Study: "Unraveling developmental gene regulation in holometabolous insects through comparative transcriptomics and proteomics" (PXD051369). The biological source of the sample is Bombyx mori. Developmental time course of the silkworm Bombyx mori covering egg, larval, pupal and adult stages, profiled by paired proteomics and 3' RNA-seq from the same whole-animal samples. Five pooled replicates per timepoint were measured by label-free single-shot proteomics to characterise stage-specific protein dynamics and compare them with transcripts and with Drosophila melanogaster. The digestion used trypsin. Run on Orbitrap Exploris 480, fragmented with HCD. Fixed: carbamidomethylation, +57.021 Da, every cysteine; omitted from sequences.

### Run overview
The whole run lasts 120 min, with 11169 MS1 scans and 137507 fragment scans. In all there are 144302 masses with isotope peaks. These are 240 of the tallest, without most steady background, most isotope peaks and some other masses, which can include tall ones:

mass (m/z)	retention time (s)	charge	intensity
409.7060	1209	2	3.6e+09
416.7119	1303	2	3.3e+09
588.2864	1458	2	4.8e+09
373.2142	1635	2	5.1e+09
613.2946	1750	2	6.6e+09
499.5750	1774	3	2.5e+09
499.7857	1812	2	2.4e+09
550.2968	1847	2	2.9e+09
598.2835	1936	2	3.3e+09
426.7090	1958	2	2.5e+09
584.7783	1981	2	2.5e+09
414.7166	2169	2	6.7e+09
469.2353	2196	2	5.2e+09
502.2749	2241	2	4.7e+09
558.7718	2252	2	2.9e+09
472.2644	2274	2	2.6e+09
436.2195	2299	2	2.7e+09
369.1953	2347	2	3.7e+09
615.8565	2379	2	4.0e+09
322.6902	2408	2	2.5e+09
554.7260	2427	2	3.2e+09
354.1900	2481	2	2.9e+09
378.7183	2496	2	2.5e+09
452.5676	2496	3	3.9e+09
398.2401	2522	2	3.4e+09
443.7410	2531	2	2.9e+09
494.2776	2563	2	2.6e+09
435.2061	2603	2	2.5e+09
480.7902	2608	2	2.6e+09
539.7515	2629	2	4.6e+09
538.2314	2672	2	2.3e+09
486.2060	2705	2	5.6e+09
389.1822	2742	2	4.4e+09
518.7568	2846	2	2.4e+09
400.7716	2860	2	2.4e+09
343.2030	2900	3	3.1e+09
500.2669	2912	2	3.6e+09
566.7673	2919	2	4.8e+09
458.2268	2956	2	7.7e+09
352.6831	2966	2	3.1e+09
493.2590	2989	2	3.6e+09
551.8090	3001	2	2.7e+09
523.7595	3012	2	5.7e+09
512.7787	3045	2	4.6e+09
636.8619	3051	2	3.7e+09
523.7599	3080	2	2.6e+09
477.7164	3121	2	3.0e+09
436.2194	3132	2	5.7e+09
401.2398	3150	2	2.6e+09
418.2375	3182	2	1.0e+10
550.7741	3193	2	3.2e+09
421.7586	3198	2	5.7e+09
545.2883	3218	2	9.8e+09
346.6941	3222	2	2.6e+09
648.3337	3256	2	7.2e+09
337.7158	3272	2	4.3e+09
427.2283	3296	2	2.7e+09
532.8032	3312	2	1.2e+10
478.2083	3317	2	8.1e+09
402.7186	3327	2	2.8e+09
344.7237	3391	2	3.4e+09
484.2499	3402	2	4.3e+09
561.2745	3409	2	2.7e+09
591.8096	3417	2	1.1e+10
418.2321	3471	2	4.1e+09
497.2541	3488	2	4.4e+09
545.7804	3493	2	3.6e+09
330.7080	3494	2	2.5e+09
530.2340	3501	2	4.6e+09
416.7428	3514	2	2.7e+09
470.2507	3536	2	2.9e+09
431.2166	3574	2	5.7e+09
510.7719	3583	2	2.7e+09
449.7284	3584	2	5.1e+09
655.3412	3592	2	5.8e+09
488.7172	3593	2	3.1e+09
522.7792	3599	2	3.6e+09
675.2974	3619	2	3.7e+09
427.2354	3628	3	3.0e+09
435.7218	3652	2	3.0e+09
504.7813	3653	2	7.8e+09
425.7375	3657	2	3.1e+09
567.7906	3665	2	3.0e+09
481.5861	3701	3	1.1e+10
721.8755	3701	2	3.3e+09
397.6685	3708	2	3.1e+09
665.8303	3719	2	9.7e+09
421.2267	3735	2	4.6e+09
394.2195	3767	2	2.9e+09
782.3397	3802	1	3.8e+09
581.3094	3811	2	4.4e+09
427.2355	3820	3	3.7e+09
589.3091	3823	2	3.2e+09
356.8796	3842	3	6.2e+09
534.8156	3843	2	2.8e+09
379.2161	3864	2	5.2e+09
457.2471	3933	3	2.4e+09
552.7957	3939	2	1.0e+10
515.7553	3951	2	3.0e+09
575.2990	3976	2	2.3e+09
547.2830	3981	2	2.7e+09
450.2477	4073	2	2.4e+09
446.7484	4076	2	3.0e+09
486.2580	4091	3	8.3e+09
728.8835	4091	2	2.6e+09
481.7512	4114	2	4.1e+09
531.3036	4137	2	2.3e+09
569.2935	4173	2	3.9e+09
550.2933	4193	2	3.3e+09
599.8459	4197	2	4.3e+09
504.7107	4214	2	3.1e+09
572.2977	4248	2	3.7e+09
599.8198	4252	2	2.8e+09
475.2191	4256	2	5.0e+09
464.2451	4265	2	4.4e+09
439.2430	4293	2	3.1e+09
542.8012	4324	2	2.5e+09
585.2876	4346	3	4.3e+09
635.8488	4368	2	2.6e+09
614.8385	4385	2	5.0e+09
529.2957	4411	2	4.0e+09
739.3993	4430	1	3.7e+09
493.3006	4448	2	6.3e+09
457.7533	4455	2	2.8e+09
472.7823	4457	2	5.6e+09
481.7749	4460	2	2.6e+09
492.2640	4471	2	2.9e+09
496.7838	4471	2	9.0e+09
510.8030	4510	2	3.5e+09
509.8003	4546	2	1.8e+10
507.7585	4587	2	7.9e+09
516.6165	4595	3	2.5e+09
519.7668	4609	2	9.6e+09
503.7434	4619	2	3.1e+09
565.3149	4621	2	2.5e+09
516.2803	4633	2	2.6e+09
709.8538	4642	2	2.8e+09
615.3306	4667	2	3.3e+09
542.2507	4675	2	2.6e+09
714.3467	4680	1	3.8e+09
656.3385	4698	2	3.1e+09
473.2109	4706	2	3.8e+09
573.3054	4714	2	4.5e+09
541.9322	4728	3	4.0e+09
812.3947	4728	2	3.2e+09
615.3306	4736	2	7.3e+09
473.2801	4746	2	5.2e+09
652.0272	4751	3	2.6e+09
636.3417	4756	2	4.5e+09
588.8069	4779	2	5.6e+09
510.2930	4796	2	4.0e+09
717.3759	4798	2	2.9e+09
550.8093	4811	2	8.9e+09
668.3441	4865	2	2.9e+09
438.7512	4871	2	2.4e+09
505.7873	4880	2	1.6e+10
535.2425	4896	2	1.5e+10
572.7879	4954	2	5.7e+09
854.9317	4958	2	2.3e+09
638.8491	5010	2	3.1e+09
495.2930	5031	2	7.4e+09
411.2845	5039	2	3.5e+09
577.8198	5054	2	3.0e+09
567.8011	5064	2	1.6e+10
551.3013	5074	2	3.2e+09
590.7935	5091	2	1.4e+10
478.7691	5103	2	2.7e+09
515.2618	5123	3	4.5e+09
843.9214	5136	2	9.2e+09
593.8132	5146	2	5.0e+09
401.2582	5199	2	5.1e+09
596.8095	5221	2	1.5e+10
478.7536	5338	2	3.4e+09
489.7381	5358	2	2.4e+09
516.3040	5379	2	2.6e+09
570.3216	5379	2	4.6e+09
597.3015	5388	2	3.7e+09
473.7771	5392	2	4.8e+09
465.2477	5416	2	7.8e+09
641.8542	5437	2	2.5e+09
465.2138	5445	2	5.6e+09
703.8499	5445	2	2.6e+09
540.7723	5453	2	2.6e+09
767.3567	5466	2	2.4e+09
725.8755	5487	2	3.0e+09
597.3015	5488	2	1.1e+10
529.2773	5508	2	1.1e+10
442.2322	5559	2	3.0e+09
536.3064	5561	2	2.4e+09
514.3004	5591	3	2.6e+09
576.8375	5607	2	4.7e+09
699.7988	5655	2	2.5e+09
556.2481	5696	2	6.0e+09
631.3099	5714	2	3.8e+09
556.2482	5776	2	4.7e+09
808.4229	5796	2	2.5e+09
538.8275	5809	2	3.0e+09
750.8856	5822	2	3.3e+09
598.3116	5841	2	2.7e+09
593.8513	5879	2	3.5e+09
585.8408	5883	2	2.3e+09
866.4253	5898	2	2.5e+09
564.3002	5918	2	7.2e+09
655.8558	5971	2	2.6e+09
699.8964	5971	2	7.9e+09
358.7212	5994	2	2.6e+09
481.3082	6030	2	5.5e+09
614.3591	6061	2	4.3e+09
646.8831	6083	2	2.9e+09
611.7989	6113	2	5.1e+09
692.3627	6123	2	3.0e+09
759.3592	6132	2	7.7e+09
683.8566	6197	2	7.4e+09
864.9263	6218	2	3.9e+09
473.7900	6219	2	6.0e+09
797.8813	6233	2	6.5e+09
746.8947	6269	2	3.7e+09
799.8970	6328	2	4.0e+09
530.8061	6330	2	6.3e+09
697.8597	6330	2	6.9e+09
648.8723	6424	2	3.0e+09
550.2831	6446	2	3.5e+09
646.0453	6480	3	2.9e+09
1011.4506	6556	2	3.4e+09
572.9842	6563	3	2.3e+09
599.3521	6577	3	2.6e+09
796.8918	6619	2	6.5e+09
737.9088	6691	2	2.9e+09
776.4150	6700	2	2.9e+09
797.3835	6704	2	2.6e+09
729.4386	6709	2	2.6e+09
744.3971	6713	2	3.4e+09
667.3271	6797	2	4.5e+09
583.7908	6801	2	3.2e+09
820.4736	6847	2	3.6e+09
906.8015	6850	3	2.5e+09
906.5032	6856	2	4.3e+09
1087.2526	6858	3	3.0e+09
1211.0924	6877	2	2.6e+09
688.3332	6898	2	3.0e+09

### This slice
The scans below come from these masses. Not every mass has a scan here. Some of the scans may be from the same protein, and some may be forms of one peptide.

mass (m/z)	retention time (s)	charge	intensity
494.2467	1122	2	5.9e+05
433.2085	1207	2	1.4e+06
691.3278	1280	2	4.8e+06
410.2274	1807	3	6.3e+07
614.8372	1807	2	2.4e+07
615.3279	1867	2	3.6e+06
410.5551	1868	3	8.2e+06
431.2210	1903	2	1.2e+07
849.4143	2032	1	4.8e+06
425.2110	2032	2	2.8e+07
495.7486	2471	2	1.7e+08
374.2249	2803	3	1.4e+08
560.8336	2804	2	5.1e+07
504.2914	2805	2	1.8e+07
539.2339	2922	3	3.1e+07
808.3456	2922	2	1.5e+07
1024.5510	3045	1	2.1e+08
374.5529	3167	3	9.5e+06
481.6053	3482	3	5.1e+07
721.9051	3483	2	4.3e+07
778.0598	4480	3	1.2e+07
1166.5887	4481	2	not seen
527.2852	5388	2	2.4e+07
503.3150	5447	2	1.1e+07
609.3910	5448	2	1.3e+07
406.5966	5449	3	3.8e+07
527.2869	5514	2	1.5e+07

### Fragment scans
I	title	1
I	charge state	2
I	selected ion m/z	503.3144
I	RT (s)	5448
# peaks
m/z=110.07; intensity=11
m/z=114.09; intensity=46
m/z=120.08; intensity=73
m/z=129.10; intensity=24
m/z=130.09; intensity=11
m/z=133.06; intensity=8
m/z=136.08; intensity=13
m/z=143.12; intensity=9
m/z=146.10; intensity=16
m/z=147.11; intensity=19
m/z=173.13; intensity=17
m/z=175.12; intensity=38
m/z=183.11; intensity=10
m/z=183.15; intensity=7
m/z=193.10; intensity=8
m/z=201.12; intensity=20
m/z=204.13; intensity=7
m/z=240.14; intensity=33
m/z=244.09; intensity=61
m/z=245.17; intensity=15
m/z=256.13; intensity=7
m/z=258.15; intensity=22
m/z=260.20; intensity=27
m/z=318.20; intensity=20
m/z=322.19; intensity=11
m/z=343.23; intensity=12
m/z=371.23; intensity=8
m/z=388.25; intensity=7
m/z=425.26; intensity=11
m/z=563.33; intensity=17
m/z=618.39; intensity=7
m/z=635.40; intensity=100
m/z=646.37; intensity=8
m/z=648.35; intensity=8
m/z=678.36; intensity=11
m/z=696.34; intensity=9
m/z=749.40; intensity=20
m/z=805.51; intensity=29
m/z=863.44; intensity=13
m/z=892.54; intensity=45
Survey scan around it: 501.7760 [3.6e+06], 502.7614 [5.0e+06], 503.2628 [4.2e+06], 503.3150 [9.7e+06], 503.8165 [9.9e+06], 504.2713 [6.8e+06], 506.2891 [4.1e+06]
Rank 1: ISGLPLHIR, 99%
Assignments:
110.07  immonium H
173.13  a2
175.12  y1
183.11  b2-18
201.12  b2
240.14  b3-18
258.15  b3
318.20  y5^2+
343.23  a4
371.23  b4
425.26  y3
635.40  y5
805.51  y7
892.54  y8

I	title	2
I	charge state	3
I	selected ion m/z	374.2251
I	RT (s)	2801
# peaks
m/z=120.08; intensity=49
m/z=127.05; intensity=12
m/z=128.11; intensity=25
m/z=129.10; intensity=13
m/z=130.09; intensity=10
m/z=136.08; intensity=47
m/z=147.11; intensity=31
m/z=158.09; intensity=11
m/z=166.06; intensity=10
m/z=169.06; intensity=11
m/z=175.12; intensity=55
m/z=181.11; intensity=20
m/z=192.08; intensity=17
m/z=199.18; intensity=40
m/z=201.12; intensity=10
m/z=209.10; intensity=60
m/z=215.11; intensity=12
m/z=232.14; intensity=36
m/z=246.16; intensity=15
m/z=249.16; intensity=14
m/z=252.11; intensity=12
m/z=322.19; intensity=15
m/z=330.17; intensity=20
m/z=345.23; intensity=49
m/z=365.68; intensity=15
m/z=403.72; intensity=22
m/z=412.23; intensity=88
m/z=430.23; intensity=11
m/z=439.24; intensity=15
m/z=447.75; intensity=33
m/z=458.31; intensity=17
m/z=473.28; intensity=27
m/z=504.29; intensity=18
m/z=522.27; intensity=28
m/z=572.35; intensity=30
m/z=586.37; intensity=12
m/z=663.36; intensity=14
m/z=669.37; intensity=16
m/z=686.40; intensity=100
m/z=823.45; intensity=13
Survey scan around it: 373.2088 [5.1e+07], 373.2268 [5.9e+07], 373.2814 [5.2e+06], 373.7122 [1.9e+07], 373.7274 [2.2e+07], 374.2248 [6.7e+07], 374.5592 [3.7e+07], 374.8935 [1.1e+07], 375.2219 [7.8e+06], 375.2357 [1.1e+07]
Rank 1: ILAHNNLIGR, 99%
Assignments:
158.09  y1-17
175.12  y1
181.11  AH-28 internal
199.18  a2
209.10  AH internal
215.11  y2-17
232.14  y2
252.11  HN internal
322.19  LAH internal
345.23  y3
403.72  y7-17^2+
412.23  y7^2+
439.24  y8-17^2+
447.75  y8^2+
458.31  y4
504.29  y9^2+
572.35  y5
663.36  b6
669.37  y6-17
686.40  y6
823.45  y7

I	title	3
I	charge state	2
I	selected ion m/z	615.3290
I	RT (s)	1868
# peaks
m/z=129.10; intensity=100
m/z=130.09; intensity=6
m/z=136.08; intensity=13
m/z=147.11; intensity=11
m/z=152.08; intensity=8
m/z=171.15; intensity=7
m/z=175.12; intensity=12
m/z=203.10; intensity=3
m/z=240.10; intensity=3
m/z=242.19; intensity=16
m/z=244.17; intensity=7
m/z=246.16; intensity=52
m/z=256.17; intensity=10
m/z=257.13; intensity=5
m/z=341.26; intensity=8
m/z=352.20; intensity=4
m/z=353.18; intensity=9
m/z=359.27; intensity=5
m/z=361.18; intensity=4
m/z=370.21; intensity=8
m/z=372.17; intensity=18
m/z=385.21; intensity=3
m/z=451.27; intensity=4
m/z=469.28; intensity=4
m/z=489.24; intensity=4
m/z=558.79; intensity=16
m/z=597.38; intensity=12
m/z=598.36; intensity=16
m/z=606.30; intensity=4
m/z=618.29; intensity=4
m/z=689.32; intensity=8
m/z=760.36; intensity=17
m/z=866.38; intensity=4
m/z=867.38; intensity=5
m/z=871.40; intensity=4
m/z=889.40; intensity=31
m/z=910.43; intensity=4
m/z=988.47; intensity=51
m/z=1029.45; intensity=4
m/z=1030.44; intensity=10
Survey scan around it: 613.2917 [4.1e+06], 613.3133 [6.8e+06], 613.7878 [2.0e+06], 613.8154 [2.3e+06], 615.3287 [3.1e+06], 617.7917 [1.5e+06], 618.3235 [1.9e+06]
Rank 1: IKVEAAEQN(+0.98)AR, 99%
Assignments:
175.12  y1
242.19  b2
246.16  y2
341.26  b3
361.18  y3
372.17  y7-17^2+
489.24  y4
558.79  y10^2+
618.29  y5
689.32  y6
760.36  y7
889.40  y8
988.47  y9

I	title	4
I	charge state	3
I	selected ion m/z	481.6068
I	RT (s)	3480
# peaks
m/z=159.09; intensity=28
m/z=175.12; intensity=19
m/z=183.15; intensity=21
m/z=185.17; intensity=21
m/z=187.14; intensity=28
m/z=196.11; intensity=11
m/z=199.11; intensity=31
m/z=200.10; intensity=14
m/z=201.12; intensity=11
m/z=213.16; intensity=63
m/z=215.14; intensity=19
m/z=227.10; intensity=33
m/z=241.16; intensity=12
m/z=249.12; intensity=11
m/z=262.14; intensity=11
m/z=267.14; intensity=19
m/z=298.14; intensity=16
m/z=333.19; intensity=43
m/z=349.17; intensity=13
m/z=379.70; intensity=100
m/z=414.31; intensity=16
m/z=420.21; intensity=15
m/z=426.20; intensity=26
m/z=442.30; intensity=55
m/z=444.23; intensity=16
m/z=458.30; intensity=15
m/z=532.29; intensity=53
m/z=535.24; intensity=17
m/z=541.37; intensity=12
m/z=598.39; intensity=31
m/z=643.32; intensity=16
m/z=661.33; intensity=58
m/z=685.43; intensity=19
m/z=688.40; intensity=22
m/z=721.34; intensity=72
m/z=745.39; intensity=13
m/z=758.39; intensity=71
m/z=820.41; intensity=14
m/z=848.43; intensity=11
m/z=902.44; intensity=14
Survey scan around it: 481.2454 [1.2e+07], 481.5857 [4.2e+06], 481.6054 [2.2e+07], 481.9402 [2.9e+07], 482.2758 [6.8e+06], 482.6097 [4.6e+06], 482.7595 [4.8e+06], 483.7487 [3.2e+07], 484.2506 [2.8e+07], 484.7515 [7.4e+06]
Rank 1: KVTIVGSPEAQWK, 99%
Assignments:
159.09  immonium W
185.17  IV-28 internal
187.14  TI-28 internal
199.11  PE-28 internal
200.10  AQ internal
201.12  VT internal
213.16  IV internal
215.14  TI internal
227.10  PE internal
298.14  PEA internal
333.19  y2
379.70  y6^2+
414.31  a4
426.20  PEAQ internal
442.30  b4
444.23  y3-17
532.29  y4
541.37  b5
598.39  b6
643.32  y5-18
661.33  y5
685.43  b7
758.39  y6
902.44  y8

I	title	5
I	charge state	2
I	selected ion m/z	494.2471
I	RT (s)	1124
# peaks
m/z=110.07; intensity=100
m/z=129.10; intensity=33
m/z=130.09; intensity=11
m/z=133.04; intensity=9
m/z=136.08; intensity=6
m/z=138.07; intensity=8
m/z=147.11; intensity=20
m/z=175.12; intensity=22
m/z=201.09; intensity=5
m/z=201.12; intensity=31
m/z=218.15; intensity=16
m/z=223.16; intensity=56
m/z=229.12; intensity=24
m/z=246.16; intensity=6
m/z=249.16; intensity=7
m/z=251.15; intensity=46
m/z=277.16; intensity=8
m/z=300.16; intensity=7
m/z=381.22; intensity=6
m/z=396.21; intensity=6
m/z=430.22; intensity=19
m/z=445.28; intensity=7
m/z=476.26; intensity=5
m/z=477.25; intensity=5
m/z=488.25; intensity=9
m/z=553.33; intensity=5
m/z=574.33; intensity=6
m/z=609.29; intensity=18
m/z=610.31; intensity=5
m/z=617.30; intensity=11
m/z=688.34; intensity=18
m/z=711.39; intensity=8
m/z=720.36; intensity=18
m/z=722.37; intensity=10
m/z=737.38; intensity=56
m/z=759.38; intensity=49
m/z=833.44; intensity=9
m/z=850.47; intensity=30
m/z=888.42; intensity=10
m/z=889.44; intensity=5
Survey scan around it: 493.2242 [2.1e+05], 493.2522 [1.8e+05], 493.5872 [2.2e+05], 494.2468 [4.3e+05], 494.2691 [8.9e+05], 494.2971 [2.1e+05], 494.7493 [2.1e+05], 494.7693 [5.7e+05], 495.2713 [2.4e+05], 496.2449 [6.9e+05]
Rank 1: VEAAEQNAR, 99%
Assignments:
175.12  y1
201.12  a2
229.12  b2
246.16  y2
300.16  b3
488.25  y4
617.30  y5
688.34  y6
759.38  y7
888.42  y8

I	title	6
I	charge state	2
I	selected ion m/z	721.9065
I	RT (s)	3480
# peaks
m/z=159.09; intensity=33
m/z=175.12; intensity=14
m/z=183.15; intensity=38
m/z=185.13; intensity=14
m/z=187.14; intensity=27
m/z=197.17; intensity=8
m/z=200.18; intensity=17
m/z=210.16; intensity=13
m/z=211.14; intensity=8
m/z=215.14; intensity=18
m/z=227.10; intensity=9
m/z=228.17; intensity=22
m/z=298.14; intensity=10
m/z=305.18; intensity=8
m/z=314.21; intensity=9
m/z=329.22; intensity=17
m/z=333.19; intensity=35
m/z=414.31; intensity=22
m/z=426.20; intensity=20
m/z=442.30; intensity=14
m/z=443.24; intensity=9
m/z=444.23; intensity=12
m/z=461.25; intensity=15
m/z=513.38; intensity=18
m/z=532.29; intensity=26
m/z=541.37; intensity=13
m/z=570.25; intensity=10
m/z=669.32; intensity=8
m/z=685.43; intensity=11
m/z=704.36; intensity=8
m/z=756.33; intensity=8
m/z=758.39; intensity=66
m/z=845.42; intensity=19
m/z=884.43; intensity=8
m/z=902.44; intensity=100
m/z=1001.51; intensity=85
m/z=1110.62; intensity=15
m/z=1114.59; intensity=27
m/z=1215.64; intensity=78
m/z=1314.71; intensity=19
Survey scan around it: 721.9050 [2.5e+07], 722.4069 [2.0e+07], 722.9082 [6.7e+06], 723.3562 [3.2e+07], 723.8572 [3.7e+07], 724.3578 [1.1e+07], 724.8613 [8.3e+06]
The same neutral mass as scan 4, at another charge and at about the same time. Shared peaks include that scan's b4, b5, b7, y2, y4, y6 and y8.
Rank 1: KVTIVGSPEAQWK, 99%
Assignments:
159.09  immonium W
187.14  TI-28 internal
200.18  a2
210.16  b2-18
211.14  b2-17
215.14  TI internal
227.10  PE internal
228.17  b2
298.14  PEA internal
314.21  VTI internal
329.22  b3
333.19  y2
414.31  a4
426.20  PEAQ internal
442.30  b4
443.24  y3-18
444.23  y3-17
461.25  y3
513.38  a5
532.29  y4
541.37  b5
685.43  b7
758.39  y6
845.42  y7
884.43  y8-18
902.44  y8
1001.51  y9
1110.62  b11
1114.59  y10
1215.64  y11
1314.71  y12

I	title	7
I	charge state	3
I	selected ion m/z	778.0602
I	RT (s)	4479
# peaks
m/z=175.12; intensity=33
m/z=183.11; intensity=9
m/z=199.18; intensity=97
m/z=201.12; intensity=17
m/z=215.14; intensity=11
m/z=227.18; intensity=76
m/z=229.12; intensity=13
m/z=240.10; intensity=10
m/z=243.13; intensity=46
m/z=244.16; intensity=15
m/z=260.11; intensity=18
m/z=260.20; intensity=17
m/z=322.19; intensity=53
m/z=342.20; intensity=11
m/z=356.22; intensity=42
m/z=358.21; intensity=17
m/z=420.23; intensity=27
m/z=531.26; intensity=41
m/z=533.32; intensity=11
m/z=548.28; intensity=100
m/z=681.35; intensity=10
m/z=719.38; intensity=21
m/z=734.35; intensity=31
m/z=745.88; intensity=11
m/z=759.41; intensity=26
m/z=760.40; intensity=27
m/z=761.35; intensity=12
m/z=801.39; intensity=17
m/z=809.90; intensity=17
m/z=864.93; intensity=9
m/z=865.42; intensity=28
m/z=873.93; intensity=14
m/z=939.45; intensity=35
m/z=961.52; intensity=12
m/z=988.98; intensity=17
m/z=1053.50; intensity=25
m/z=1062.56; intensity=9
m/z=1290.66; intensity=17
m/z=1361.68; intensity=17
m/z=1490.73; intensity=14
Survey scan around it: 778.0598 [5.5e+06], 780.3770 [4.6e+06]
Rank 1: ILEVMQQEANNTNKGEICLK, 99%
Assignments:
199.18  a2
201.12  EV-28 internal
215.14  LE-28 internal
227.18  b2
229.12  EV internal
243.13  LE internal
260.11  MQ internal
260.20  y2
356.22  b3
420.23  y3
533.32  y4
681.35  y12^2+
719.38  y6
745.88  y13^2+
801.39  y14-17^2+
809.90  y14^2+
864.93  y15-18^2+
865.42  y15-17^2+
873.93  y15^2+
939.45  y16^2+
961.52  y8
988.98  y17^2+
1053.50  y18^2+
1062.56  y9
1290.66  y11
1361.68  y12
1490.73  y13

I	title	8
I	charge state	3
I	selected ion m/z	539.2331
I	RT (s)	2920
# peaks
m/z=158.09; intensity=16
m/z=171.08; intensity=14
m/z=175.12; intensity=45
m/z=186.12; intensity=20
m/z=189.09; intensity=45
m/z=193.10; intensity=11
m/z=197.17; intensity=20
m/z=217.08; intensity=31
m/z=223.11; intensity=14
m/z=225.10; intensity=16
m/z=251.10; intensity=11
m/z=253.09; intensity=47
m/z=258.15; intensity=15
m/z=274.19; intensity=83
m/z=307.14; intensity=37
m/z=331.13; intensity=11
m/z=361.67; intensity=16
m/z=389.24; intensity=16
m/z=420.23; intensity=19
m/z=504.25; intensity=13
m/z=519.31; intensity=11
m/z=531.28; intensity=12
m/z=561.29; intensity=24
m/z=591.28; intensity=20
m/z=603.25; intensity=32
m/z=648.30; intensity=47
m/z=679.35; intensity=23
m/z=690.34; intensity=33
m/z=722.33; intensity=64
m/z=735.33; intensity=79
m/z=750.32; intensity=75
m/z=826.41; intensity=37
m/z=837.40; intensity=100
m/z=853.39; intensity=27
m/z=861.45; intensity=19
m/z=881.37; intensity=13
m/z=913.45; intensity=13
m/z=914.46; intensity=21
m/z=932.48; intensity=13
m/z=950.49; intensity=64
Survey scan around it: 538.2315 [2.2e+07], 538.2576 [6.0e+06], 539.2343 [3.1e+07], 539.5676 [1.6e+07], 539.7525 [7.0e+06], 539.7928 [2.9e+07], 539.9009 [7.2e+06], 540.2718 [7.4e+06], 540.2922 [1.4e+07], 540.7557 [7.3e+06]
Rank 1: MREEGFMSGSDDVR, 99%
Assignments:
158.09  y1-17
175.12  y1
274.19  y2
504.25  y4
591.28  y5
648.30  y6
722.33  a6
735.33  y7
750.32  b6
881.37  b7
Probable co-eluting peptide: KLFEGDLEK (2+, m/z 539.79): y3 389.24, y5 561.29, y7 837.40, b8 932.48, y8 950.49

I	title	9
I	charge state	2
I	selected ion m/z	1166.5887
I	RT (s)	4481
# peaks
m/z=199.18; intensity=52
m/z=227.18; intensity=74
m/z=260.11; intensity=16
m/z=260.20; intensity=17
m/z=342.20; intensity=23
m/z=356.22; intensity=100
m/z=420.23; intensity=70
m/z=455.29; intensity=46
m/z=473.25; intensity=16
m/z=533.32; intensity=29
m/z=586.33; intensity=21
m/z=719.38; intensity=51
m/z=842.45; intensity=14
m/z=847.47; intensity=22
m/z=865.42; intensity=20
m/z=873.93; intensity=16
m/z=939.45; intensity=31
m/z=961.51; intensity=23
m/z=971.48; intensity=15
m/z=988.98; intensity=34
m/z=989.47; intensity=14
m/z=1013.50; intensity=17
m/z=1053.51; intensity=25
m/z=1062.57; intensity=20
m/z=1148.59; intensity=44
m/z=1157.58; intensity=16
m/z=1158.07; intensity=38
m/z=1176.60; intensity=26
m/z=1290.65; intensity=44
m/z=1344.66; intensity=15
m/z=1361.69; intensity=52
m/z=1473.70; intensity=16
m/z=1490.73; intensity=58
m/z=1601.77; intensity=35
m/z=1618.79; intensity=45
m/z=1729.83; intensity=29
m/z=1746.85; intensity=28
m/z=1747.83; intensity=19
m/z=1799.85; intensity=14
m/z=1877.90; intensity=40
The same neutral mass as scan 7, in a different charge state and at about the same time. The peaks in common include scan 7's y9, y11, y12, y13, y15^2+, y16^2+, y17^2+ and y18^2+.
Rank 1: ILEVMQQEANNTNKGEICLK, 99%
Assignments:
199.18  a2
227.18  b2
260.11  MQ internal
260.20  y2
342.20  LEV internal
356.22  b3
420.23  y3
455.29  b4
473.25  LEVM internal
533.32  y4
586.33  b5
719.38  y6
842.45  b7
847.47  y7
865.42  y15-17^2+
873.93  y15^2+
939.45  y16^2+
961.51  y8
971.48  b8
988.98  y17^2+
1053.51  y18^2+
1062.57  y9
1157.58  parent-18^2+
1158.07  parent-17^2+
1176.60  y10
1290.65  y11
1344.66  y12-17
1361.69  y12
1473.70  y13-17
1490.73  y13
1601.77  y14-17
1618.79  y14
1729.83  y15-17
1746.85  y15
1799.85  b16
1877.90  y16

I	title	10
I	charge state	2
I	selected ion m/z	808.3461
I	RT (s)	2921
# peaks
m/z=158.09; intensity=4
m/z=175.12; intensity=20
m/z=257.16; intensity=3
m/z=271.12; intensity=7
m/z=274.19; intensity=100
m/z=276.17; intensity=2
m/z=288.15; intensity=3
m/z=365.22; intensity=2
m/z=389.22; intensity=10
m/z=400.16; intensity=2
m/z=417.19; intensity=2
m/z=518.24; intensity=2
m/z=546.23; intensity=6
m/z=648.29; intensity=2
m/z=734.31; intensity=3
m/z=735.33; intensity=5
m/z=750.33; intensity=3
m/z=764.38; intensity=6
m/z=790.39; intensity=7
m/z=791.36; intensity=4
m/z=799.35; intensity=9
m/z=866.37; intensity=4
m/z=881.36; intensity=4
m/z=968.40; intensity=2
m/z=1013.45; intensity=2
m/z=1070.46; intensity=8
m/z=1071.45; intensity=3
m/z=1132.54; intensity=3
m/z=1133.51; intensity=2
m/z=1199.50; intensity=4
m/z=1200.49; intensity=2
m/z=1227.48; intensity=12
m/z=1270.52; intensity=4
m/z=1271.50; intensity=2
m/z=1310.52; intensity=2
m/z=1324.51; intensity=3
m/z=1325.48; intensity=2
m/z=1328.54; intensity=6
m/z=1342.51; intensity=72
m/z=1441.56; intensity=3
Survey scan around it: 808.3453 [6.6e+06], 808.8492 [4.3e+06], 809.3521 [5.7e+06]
The same neutral mass as scan 8, in a different charge state and at about the same time. The peaks in common include that scan's b6, b7, y1, y2, y6 and y7.
Rank 1: MREEGFMSGSDDVR, 99%
Assignments:
158.09  y1-17
175.12  y1
257.16  y2-17
271.12  b2-17
274.19  y2
288.15  b2
389.22  y3
400.16  b3-17
417.19  b3
518.24  a4
546.23  b4
648.29  y6
734.31  y13-17^2+
735.33  y7
750.33  b6
799.35  parent-18^2+
866.37  y8
881.36  b7
968.40  b8
1013.45  y9
1070.46  y10
1199.50  y11
1227.48  b11
1310.52  y12-18
1325.48  b12-17
1328.54  y12
1342.51  b12
1441.56  b13

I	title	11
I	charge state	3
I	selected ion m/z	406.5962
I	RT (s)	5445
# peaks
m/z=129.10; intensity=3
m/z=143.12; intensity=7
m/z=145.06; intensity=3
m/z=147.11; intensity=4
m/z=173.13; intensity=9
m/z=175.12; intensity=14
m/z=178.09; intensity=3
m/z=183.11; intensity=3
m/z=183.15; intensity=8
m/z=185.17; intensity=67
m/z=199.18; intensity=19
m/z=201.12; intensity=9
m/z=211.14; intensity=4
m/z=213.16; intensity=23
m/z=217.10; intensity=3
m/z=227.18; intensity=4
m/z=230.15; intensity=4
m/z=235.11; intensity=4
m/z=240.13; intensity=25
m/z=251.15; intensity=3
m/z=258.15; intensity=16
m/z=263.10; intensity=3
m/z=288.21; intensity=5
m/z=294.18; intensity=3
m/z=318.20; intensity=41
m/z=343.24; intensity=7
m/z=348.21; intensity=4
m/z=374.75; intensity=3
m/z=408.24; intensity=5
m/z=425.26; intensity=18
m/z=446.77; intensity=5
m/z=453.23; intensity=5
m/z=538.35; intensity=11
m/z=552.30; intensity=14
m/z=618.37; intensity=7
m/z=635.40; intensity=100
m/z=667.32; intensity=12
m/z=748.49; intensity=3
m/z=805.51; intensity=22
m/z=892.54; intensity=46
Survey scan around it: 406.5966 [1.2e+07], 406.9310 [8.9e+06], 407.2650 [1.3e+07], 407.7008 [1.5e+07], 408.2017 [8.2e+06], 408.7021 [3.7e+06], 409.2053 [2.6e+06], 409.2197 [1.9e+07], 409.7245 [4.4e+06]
Relative to scan 1, the neutral mass is about 212.15 Da heavier. The two peak together, so the shorter may have broken off the longer in the ion source. Shared peaks include that scan's y1, y3, y5, y5^2+, y7 and y8.
Rank 1: VLISGLPLHIR, 99%
Assignments:
145.06  SG internal
173.13  IS-28 internal
175.12  y1
183.11  IS-18 internal
183.15  LP-28 internal
185.17  a2
199.18  LI-28 internal
201.12  IS internal
211.14  LP internal
213.16  b2
227.18  LI internal
240.13  ISG-18 internal
251.15  LH internal
258.15  ISG internal
288.21  y2
318.20  y5^2+
348.21  PLH internal
374.75  y6^2+
408.24  y3-17
425.26  y3
446.77  y8^2+
538.35  y4
618.37  y5-17
635.40  y5
748.49  y6
805.51  y7
892.54  y8

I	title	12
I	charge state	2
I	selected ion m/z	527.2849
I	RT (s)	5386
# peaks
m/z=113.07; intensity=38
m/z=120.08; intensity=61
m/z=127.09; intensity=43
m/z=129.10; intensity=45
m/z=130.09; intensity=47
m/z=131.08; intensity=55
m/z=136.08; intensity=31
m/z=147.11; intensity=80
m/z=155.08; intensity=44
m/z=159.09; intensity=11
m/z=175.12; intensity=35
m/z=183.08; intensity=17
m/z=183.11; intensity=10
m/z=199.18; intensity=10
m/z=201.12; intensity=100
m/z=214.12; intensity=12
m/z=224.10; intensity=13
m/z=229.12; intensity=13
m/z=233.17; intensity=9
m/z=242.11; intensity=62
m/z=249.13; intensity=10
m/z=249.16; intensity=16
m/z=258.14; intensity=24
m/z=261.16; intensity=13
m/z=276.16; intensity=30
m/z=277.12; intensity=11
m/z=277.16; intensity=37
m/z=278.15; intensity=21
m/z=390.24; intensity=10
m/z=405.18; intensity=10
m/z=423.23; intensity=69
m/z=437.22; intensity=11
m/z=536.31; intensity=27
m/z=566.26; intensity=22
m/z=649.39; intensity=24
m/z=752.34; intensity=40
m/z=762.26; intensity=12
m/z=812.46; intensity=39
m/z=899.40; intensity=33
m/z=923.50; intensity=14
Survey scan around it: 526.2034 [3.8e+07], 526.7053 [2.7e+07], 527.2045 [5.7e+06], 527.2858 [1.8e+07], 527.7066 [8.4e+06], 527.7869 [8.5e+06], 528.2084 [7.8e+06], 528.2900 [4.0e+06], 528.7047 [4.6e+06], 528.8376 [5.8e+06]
Rank 1: (+42.01)-AQYLIFEK, 85%
Assignments:
120.08  immonium F
129.10  y1-18
130.09  y1-17
136.08  immonium Y
147.11  y1
214.12  a2
224.10  b2-18
233.17  IF-28 internal
242.11  b2
249.13  FE-28 internal
249.16  YL-28 internal
258.14  y2-18
261.16  IF internal
276.16  y2
277.12  FE internal
277.16  YL internal
390.24  YLI internal
405.18  b3
423.23  y3
536.31  y4
649.39  y5
812.46  y6

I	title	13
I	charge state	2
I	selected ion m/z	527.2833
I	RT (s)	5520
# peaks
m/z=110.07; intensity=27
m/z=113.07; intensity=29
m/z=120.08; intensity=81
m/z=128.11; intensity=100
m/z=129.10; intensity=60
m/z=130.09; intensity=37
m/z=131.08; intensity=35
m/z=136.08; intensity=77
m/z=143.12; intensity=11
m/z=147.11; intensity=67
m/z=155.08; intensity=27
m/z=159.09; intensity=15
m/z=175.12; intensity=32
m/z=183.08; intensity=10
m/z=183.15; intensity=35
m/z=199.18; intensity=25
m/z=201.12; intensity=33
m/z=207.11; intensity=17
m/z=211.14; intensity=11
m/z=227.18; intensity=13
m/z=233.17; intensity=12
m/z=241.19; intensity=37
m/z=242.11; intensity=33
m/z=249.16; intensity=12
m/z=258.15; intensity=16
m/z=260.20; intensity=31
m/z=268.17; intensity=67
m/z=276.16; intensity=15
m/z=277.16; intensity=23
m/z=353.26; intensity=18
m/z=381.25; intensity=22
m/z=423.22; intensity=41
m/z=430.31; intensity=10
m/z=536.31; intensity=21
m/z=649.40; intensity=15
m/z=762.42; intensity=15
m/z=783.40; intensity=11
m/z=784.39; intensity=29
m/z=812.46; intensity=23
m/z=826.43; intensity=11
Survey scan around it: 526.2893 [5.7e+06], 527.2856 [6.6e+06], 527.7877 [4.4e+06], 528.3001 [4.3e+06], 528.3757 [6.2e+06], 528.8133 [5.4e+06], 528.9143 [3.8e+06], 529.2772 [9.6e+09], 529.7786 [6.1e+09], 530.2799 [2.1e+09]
Same precursor as scan 12, but 2 min later. The peaks in common include that scan's b2, y1, y2, y3, y4, y5 and y6.
Rank 1: (+42.01)-AQYLIFEK, 90%
Assignments:
120.08  immonium F
129.10  y1-18
130.09  y1-17
136.08  immonium Y
147.11  y1
242.11  b2
258.15  y2-18
276.16  y2
423.22  y3
536.31  y4
649.40  y5
812.46  y6

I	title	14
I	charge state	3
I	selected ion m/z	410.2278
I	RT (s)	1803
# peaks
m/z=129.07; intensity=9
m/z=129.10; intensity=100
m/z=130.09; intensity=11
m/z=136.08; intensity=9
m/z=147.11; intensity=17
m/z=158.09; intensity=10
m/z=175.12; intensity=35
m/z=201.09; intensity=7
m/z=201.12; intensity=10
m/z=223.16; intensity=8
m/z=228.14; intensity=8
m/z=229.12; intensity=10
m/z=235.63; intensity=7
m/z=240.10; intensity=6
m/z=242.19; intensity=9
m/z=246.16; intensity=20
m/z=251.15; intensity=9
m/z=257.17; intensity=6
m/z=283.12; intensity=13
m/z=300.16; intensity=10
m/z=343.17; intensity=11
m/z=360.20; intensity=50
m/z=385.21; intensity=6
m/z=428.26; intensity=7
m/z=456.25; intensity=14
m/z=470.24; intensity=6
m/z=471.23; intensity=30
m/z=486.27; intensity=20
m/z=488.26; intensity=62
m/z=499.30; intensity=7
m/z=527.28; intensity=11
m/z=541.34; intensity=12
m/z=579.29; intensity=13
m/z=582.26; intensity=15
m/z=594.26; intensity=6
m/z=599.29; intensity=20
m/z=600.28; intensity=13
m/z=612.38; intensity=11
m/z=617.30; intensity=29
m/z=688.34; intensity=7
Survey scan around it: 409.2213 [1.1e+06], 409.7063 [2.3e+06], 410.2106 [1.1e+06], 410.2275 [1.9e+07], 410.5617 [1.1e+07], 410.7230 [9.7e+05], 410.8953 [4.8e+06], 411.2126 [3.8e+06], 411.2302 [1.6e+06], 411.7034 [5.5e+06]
Against scan 3, this peptide measures about 0.98 Da lighter. The peaks in common include that scan's b2, y1 and y2. Moved by the same mass: scan 3's y3 to 360.20, y4 to 488.26, y5 to 617.30, y6 to 688.34.
Rank 1: IKVEAAEQNAR, 98%
Assignments:
158.09  y1-17
175.12  y1
201.09  EA internal
201.12  VE-28 internal
229.12  VE internal
242.19  b2
246.16  y2
300.16  VEA internal
343.17  y3-17
360.20  y3
471.23  y4-17
488.26  y4
541.34  b5
599.29  y5-18
612.38  b6
617.30  y5
688.34  y6

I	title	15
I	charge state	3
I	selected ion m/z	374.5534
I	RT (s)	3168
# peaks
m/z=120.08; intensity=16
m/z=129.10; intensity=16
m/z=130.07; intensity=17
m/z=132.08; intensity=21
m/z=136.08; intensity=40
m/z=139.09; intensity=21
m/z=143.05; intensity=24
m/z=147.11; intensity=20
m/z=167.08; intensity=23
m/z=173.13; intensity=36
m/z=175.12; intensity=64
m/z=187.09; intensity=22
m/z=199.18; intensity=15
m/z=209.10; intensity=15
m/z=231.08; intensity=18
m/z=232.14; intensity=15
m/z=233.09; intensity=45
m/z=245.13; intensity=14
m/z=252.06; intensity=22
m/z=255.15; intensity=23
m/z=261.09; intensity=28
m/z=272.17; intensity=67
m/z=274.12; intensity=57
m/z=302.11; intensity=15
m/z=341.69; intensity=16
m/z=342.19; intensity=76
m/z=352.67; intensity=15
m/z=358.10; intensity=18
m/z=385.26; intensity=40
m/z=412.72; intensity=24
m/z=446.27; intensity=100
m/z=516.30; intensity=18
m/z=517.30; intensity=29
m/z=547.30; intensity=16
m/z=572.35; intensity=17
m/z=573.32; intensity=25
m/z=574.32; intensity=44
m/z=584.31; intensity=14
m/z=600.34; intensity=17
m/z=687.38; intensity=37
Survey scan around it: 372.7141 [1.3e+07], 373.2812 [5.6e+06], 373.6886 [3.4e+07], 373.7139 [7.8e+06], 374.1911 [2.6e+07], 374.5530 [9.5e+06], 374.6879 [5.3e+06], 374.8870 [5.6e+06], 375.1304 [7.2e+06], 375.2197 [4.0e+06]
Against scan 2, the neutral mass is about 0.98 Da heavier. The peaks in common include that scan's y1, y2 and y5. Shifted by that mass, divided by the ion's charge: scan 2's y6 to 687.38, y7^2+ to 412.72.
Rank 1: ILAHN(+0.98)NLIGR, 80%
Assignments:
175.12  y1
199.18  a2
232.14  y2
412.72  y7^2+
572.35  y5
687.38  y6

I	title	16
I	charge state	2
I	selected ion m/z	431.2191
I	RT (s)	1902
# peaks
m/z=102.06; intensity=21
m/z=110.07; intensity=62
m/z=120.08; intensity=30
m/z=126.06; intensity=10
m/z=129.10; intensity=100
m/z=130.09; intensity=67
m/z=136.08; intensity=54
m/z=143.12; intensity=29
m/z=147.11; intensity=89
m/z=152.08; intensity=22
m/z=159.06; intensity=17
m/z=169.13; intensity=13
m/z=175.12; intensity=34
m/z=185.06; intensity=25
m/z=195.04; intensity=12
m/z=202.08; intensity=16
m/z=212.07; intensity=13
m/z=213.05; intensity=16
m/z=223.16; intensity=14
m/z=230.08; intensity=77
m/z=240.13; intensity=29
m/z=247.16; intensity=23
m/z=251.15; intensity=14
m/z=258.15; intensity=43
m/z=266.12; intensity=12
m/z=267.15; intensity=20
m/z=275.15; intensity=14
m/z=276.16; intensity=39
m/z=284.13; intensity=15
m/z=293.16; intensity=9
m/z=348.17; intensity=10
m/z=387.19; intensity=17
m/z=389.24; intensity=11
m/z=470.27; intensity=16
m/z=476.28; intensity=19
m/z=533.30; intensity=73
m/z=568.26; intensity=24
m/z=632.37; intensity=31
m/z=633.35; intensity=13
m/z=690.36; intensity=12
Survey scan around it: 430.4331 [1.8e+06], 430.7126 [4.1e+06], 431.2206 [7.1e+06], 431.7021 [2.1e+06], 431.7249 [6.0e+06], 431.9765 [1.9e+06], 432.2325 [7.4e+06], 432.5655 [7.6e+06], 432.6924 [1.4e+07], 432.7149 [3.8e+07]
Rank 1: DNVGSLEK, 99%
Assignments:
102.06  immonium E
129.10  y1-18
130.09  y1-17
147.11  y1
202.08  a2
212.07  b2-18
213.05  b2-17
230.08  b2
258.15  y2-18
276.16  y2
387.19  GSLE internal
389.24  y3
476.28  y4
533.30  y5
632.37  y6

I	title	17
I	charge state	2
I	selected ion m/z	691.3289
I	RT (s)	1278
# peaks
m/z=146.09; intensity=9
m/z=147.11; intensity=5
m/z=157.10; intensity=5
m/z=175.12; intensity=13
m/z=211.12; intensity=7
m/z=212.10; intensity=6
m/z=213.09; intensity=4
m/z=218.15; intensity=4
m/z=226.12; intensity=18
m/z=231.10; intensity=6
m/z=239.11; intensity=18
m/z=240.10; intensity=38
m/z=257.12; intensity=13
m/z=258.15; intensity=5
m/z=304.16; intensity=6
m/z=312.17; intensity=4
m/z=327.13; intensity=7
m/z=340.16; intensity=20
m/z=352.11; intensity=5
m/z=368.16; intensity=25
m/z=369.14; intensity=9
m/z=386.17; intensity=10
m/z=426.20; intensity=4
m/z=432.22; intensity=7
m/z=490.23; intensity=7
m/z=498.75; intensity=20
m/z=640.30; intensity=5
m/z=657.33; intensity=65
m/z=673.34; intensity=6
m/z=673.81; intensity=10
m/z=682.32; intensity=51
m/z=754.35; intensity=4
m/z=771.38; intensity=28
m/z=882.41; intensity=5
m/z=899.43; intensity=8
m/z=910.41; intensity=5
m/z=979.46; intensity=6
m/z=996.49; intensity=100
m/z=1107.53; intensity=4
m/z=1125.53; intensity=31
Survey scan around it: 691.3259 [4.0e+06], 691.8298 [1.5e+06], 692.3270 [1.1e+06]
Rank 1: QQEPQNPQQER, 99%
Assignments:
175.12  y1
212.10  NP internal
226.12  PQ internal
239.11  b2-18
240.10  b2-17
257.12  b2
304.16  y2
340.16  PQN internal
368.16  b3-18
369.14  b3-17
386.17  b3
432.22  y3
490.23  y8-17^2+
498.75  y8^2+
640.30  y5-17
657.33  y5
682.32  parent-18^2+
754.35  y6-17
771.38  y6
882.41  y7-17
899.43  y7
979.46  y8-17
996.49  y8
1107.53  y9-18
1125.53  y9

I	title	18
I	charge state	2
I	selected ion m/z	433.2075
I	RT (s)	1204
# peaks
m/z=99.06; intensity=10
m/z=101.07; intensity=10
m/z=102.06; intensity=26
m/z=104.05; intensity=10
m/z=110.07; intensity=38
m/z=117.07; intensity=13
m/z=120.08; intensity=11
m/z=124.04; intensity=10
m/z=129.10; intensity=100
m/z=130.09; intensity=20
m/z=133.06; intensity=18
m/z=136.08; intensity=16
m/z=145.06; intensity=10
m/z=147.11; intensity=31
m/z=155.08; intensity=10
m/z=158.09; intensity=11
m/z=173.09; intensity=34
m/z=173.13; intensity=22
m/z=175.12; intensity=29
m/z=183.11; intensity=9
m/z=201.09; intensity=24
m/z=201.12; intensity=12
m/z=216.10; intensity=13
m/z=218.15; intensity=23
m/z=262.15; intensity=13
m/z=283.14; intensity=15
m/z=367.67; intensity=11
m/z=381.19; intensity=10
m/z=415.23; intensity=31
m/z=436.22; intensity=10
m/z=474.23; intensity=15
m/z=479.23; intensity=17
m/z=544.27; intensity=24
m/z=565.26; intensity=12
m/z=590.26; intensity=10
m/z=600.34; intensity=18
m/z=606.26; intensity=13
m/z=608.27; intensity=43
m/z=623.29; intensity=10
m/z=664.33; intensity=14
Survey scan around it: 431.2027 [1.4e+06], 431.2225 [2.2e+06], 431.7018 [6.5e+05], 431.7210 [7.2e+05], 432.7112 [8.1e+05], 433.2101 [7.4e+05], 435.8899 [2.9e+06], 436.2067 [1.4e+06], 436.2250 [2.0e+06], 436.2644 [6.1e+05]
Rank 1: GSIENM(+15.99)AK, 99%
Assignments:
102.06  immonium E
104.05  immonium M
117.07  a2
129.10  y1-18
130.09  y1-17
145.06  b2
147.11  y1
201.12  y2-17
218.15  y2
479.23  y4
544.27  y5-64
590.26  y5-18
608.27  y5

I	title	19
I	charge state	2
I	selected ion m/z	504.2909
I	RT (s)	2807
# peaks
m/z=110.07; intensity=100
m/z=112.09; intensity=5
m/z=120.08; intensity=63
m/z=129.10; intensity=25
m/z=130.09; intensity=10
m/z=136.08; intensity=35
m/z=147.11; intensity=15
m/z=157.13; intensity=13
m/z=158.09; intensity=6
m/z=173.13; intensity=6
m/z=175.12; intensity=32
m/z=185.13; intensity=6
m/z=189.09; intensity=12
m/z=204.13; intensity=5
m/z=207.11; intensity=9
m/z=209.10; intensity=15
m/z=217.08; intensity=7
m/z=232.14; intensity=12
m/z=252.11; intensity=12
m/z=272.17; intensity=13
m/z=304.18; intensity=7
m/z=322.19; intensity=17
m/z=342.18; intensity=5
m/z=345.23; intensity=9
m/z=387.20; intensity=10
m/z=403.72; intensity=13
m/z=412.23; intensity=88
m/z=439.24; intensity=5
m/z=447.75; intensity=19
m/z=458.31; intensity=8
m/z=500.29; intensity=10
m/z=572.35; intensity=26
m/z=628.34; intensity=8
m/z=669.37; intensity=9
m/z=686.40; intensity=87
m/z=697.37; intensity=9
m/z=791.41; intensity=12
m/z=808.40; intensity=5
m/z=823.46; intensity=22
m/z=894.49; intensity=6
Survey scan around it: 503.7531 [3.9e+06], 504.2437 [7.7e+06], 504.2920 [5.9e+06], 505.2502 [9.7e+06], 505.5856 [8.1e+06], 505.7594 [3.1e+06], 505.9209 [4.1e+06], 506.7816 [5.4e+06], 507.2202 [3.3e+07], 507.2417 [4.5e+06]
Against scan 2, the neutral mass is about 113.09 Da lighter. The two peak together, so the shorter may have broken off the longer in the ion source. The peaks in common include scan 2's y2, y3, y4, y5, y6, y7, y7^2+ and y8^2+.
Rank 1: LAHNNLIGR, 99%
Assignments:
110.07  immonium H
112.09  immonium R-17
157.13  a2
158.09  y1-17
175.12  y1
185.13  b2
209.10  AH internal
232.14  y2
252.11  HN internal
304.18  b3-18
322.19  b3
342.18  NNL internal
345.23  y3
403.72  y7-17^2+
412.23  y7^2+
439.24  y8-17^2+
447.75  y8^2+
458.31  y4
572.35  y5
669.37  y6-17
686.40  y6
823.46  y7
894.49  y8

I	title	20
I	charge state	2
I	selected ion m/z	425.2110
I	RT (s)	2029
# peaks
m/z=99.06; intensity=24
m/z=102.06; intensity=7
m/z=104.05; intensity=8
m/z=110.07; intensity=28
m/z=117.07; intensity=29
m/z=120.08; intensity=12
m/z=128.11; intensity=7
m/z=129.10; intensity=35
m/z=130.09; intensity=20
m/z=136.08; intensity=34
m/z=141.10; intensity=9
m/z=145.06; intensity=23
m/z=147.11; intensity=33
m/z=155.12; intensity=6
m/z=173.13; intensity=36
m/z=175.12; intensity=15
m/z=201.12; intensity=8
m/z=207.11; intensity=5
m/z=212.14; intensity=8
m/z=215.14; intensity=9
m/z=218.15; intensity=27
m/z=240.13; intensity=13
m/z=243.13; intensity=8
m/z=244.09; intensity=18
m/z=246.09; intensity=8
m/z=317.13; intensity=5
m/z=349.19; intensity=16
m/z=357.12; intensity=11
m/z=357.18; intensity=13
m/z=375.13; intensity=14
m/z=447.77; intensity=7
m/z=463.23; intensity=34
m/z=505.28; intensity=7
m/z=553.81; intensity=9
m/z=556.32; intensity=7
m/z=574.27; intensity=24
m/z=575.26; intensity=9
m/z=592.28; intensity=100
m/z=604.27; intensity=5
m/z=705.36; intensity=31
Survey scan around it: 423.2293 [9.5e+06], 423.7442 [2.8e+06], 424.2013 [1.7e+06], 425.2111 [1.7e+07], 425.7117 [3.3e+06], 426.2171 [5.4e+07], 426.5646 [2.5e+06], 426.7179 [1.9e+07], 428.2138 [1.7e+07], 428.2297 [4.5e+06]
Relative to scan 18, this peptide measures about 15.99 Da lighter. Recurring here: that scan's b2, y1 and y2. Moved by the same mass: that scan's y4 to 463.23, y5 to 592.28.
Rank 1: GSIENMAK, 99%
Assignments:
102.06  immonium E
104.05  immonium M
117.07  a2
129.10  y1-18
130.09  y1-17
145.06  b2
147.11  y1
201.12  y2-17
215.14  IE-28 internal
218.15  y2
240.13  b3-18
243.13  IE internal
244.09  EN internal
246.09  NM internal
317.13  NMA internal
349.19  y3
357.12  ENM-18 internal
357.18  IEN internal
375.13  ENM internal
463.23  y4
574.27  y5-18
592.28  y5
705.36  y6

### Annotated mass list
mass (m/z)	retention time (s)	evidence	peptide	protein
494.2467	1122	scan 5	VEAAEQNAR	RRM domain-containing protein (A0A8R2HN38)
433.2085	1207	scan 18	GSIENM(+15.99)AK	RRM domain-containing protein (A0A8R2HN38)
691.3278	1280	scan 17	QQEPQNPQQER	RRM domain-containing protein (A0A8R2HN38)
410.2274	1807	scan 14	IKVEAAEQNAR	RRM domain-containing protein (A0A8R2HN38)
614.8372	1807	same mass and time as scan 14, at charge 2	IKVEAAEQNAR	RRM domain-containing protein (A0A8R2HN38)
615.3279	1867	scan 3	IKVEAAEQN(+0.98)AR	RRM domain-containing protein (A0A8R2HN38)
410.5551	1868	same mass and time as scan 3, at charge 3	IKVEAAEQN(+0.98)AR	RRM domain-containing protein (A0A8R2HN38)
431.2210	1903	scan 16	DNVGSLEK	RRM domain-containing protein (A0A8R2HN38)
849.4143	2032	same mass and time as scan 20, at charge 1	GSIENMAK	RRM domain-containing protein (A0A8R2HN38)
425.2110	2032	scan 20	GSIENMAK	RRM domain-containing protein (A0A8R2HN38)
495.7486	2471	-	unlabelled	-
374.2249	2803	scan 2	ILAHNNLIGR	RRM domain-containing protein (A0A8R2HN38)
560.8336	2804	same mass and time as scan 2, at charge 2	ILAHNNLIGR	RRM domain-containing protein (A0A8R2HN38)
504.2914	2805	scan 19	LAHNNLIGR	RRM domain-containing protein (A0A8R2HN38)
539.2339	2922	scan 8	MREEGFMSGSDDVR	RRM domain-containing protein (A0A8R2HN38)
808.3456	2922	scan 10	MREEGFMSGSDDVR	RRM domain-containing protein (A0A8R2HN38)
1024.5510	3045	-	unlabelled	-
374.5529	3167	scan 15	ILAHN(+0.98)NLIGR (uncertain)	RRM domain-containing protein (A0A8R2HN38), if the peptide is right
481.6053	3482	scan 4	KVTIVGSPEAQWK	RRM domain-containing protein (A0A8R2HN38)
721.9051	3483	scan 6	KVTIVGSPEAQWK	RRM domain-containing protein (A0A8R2HN38)
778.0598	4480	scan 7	ILEVMQQEANNTNKGEICLK	RRM domain-containing protein (A0A8R2HN38)
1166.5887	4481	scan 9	ILEVMQQEANNTNKGEICLK	RRM domain-containing protein (A0A8R2HN38)
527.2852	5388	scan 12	(+42.01)-AQYLIFEK	RRM domain-containing protein (A0A8R2HN38)
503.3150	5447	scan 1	ISGLPLHIR	RRM domain-containing protein (A0A8R2HN38)
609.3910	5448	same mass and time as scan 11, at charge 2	VLISGLPLHIR	RRM domain-containing protein (A0A8R2HN38)
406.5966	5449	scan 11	VLISGLPLHIR	RRM domain-containing protein (A0A8R2HN38)
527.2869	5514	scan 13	(+42.01)-AQYLIFEK	RRM domain-containing protein (A0A8R2HN38)

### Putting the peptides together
- Scans 1, 2, 3, 4, 5, 6, 7, 8, 9, 10, 11, 12, 13, 14, 16, 17, 18, 19 and 20: 13 peptides of RRM domain-containing protein (A0A8R2HN38). These scans cover residues 119-129, 186-196, 261-268, 286-315, 356-363 and 477-522 of its 615 residues. Scan 15 may belong here too.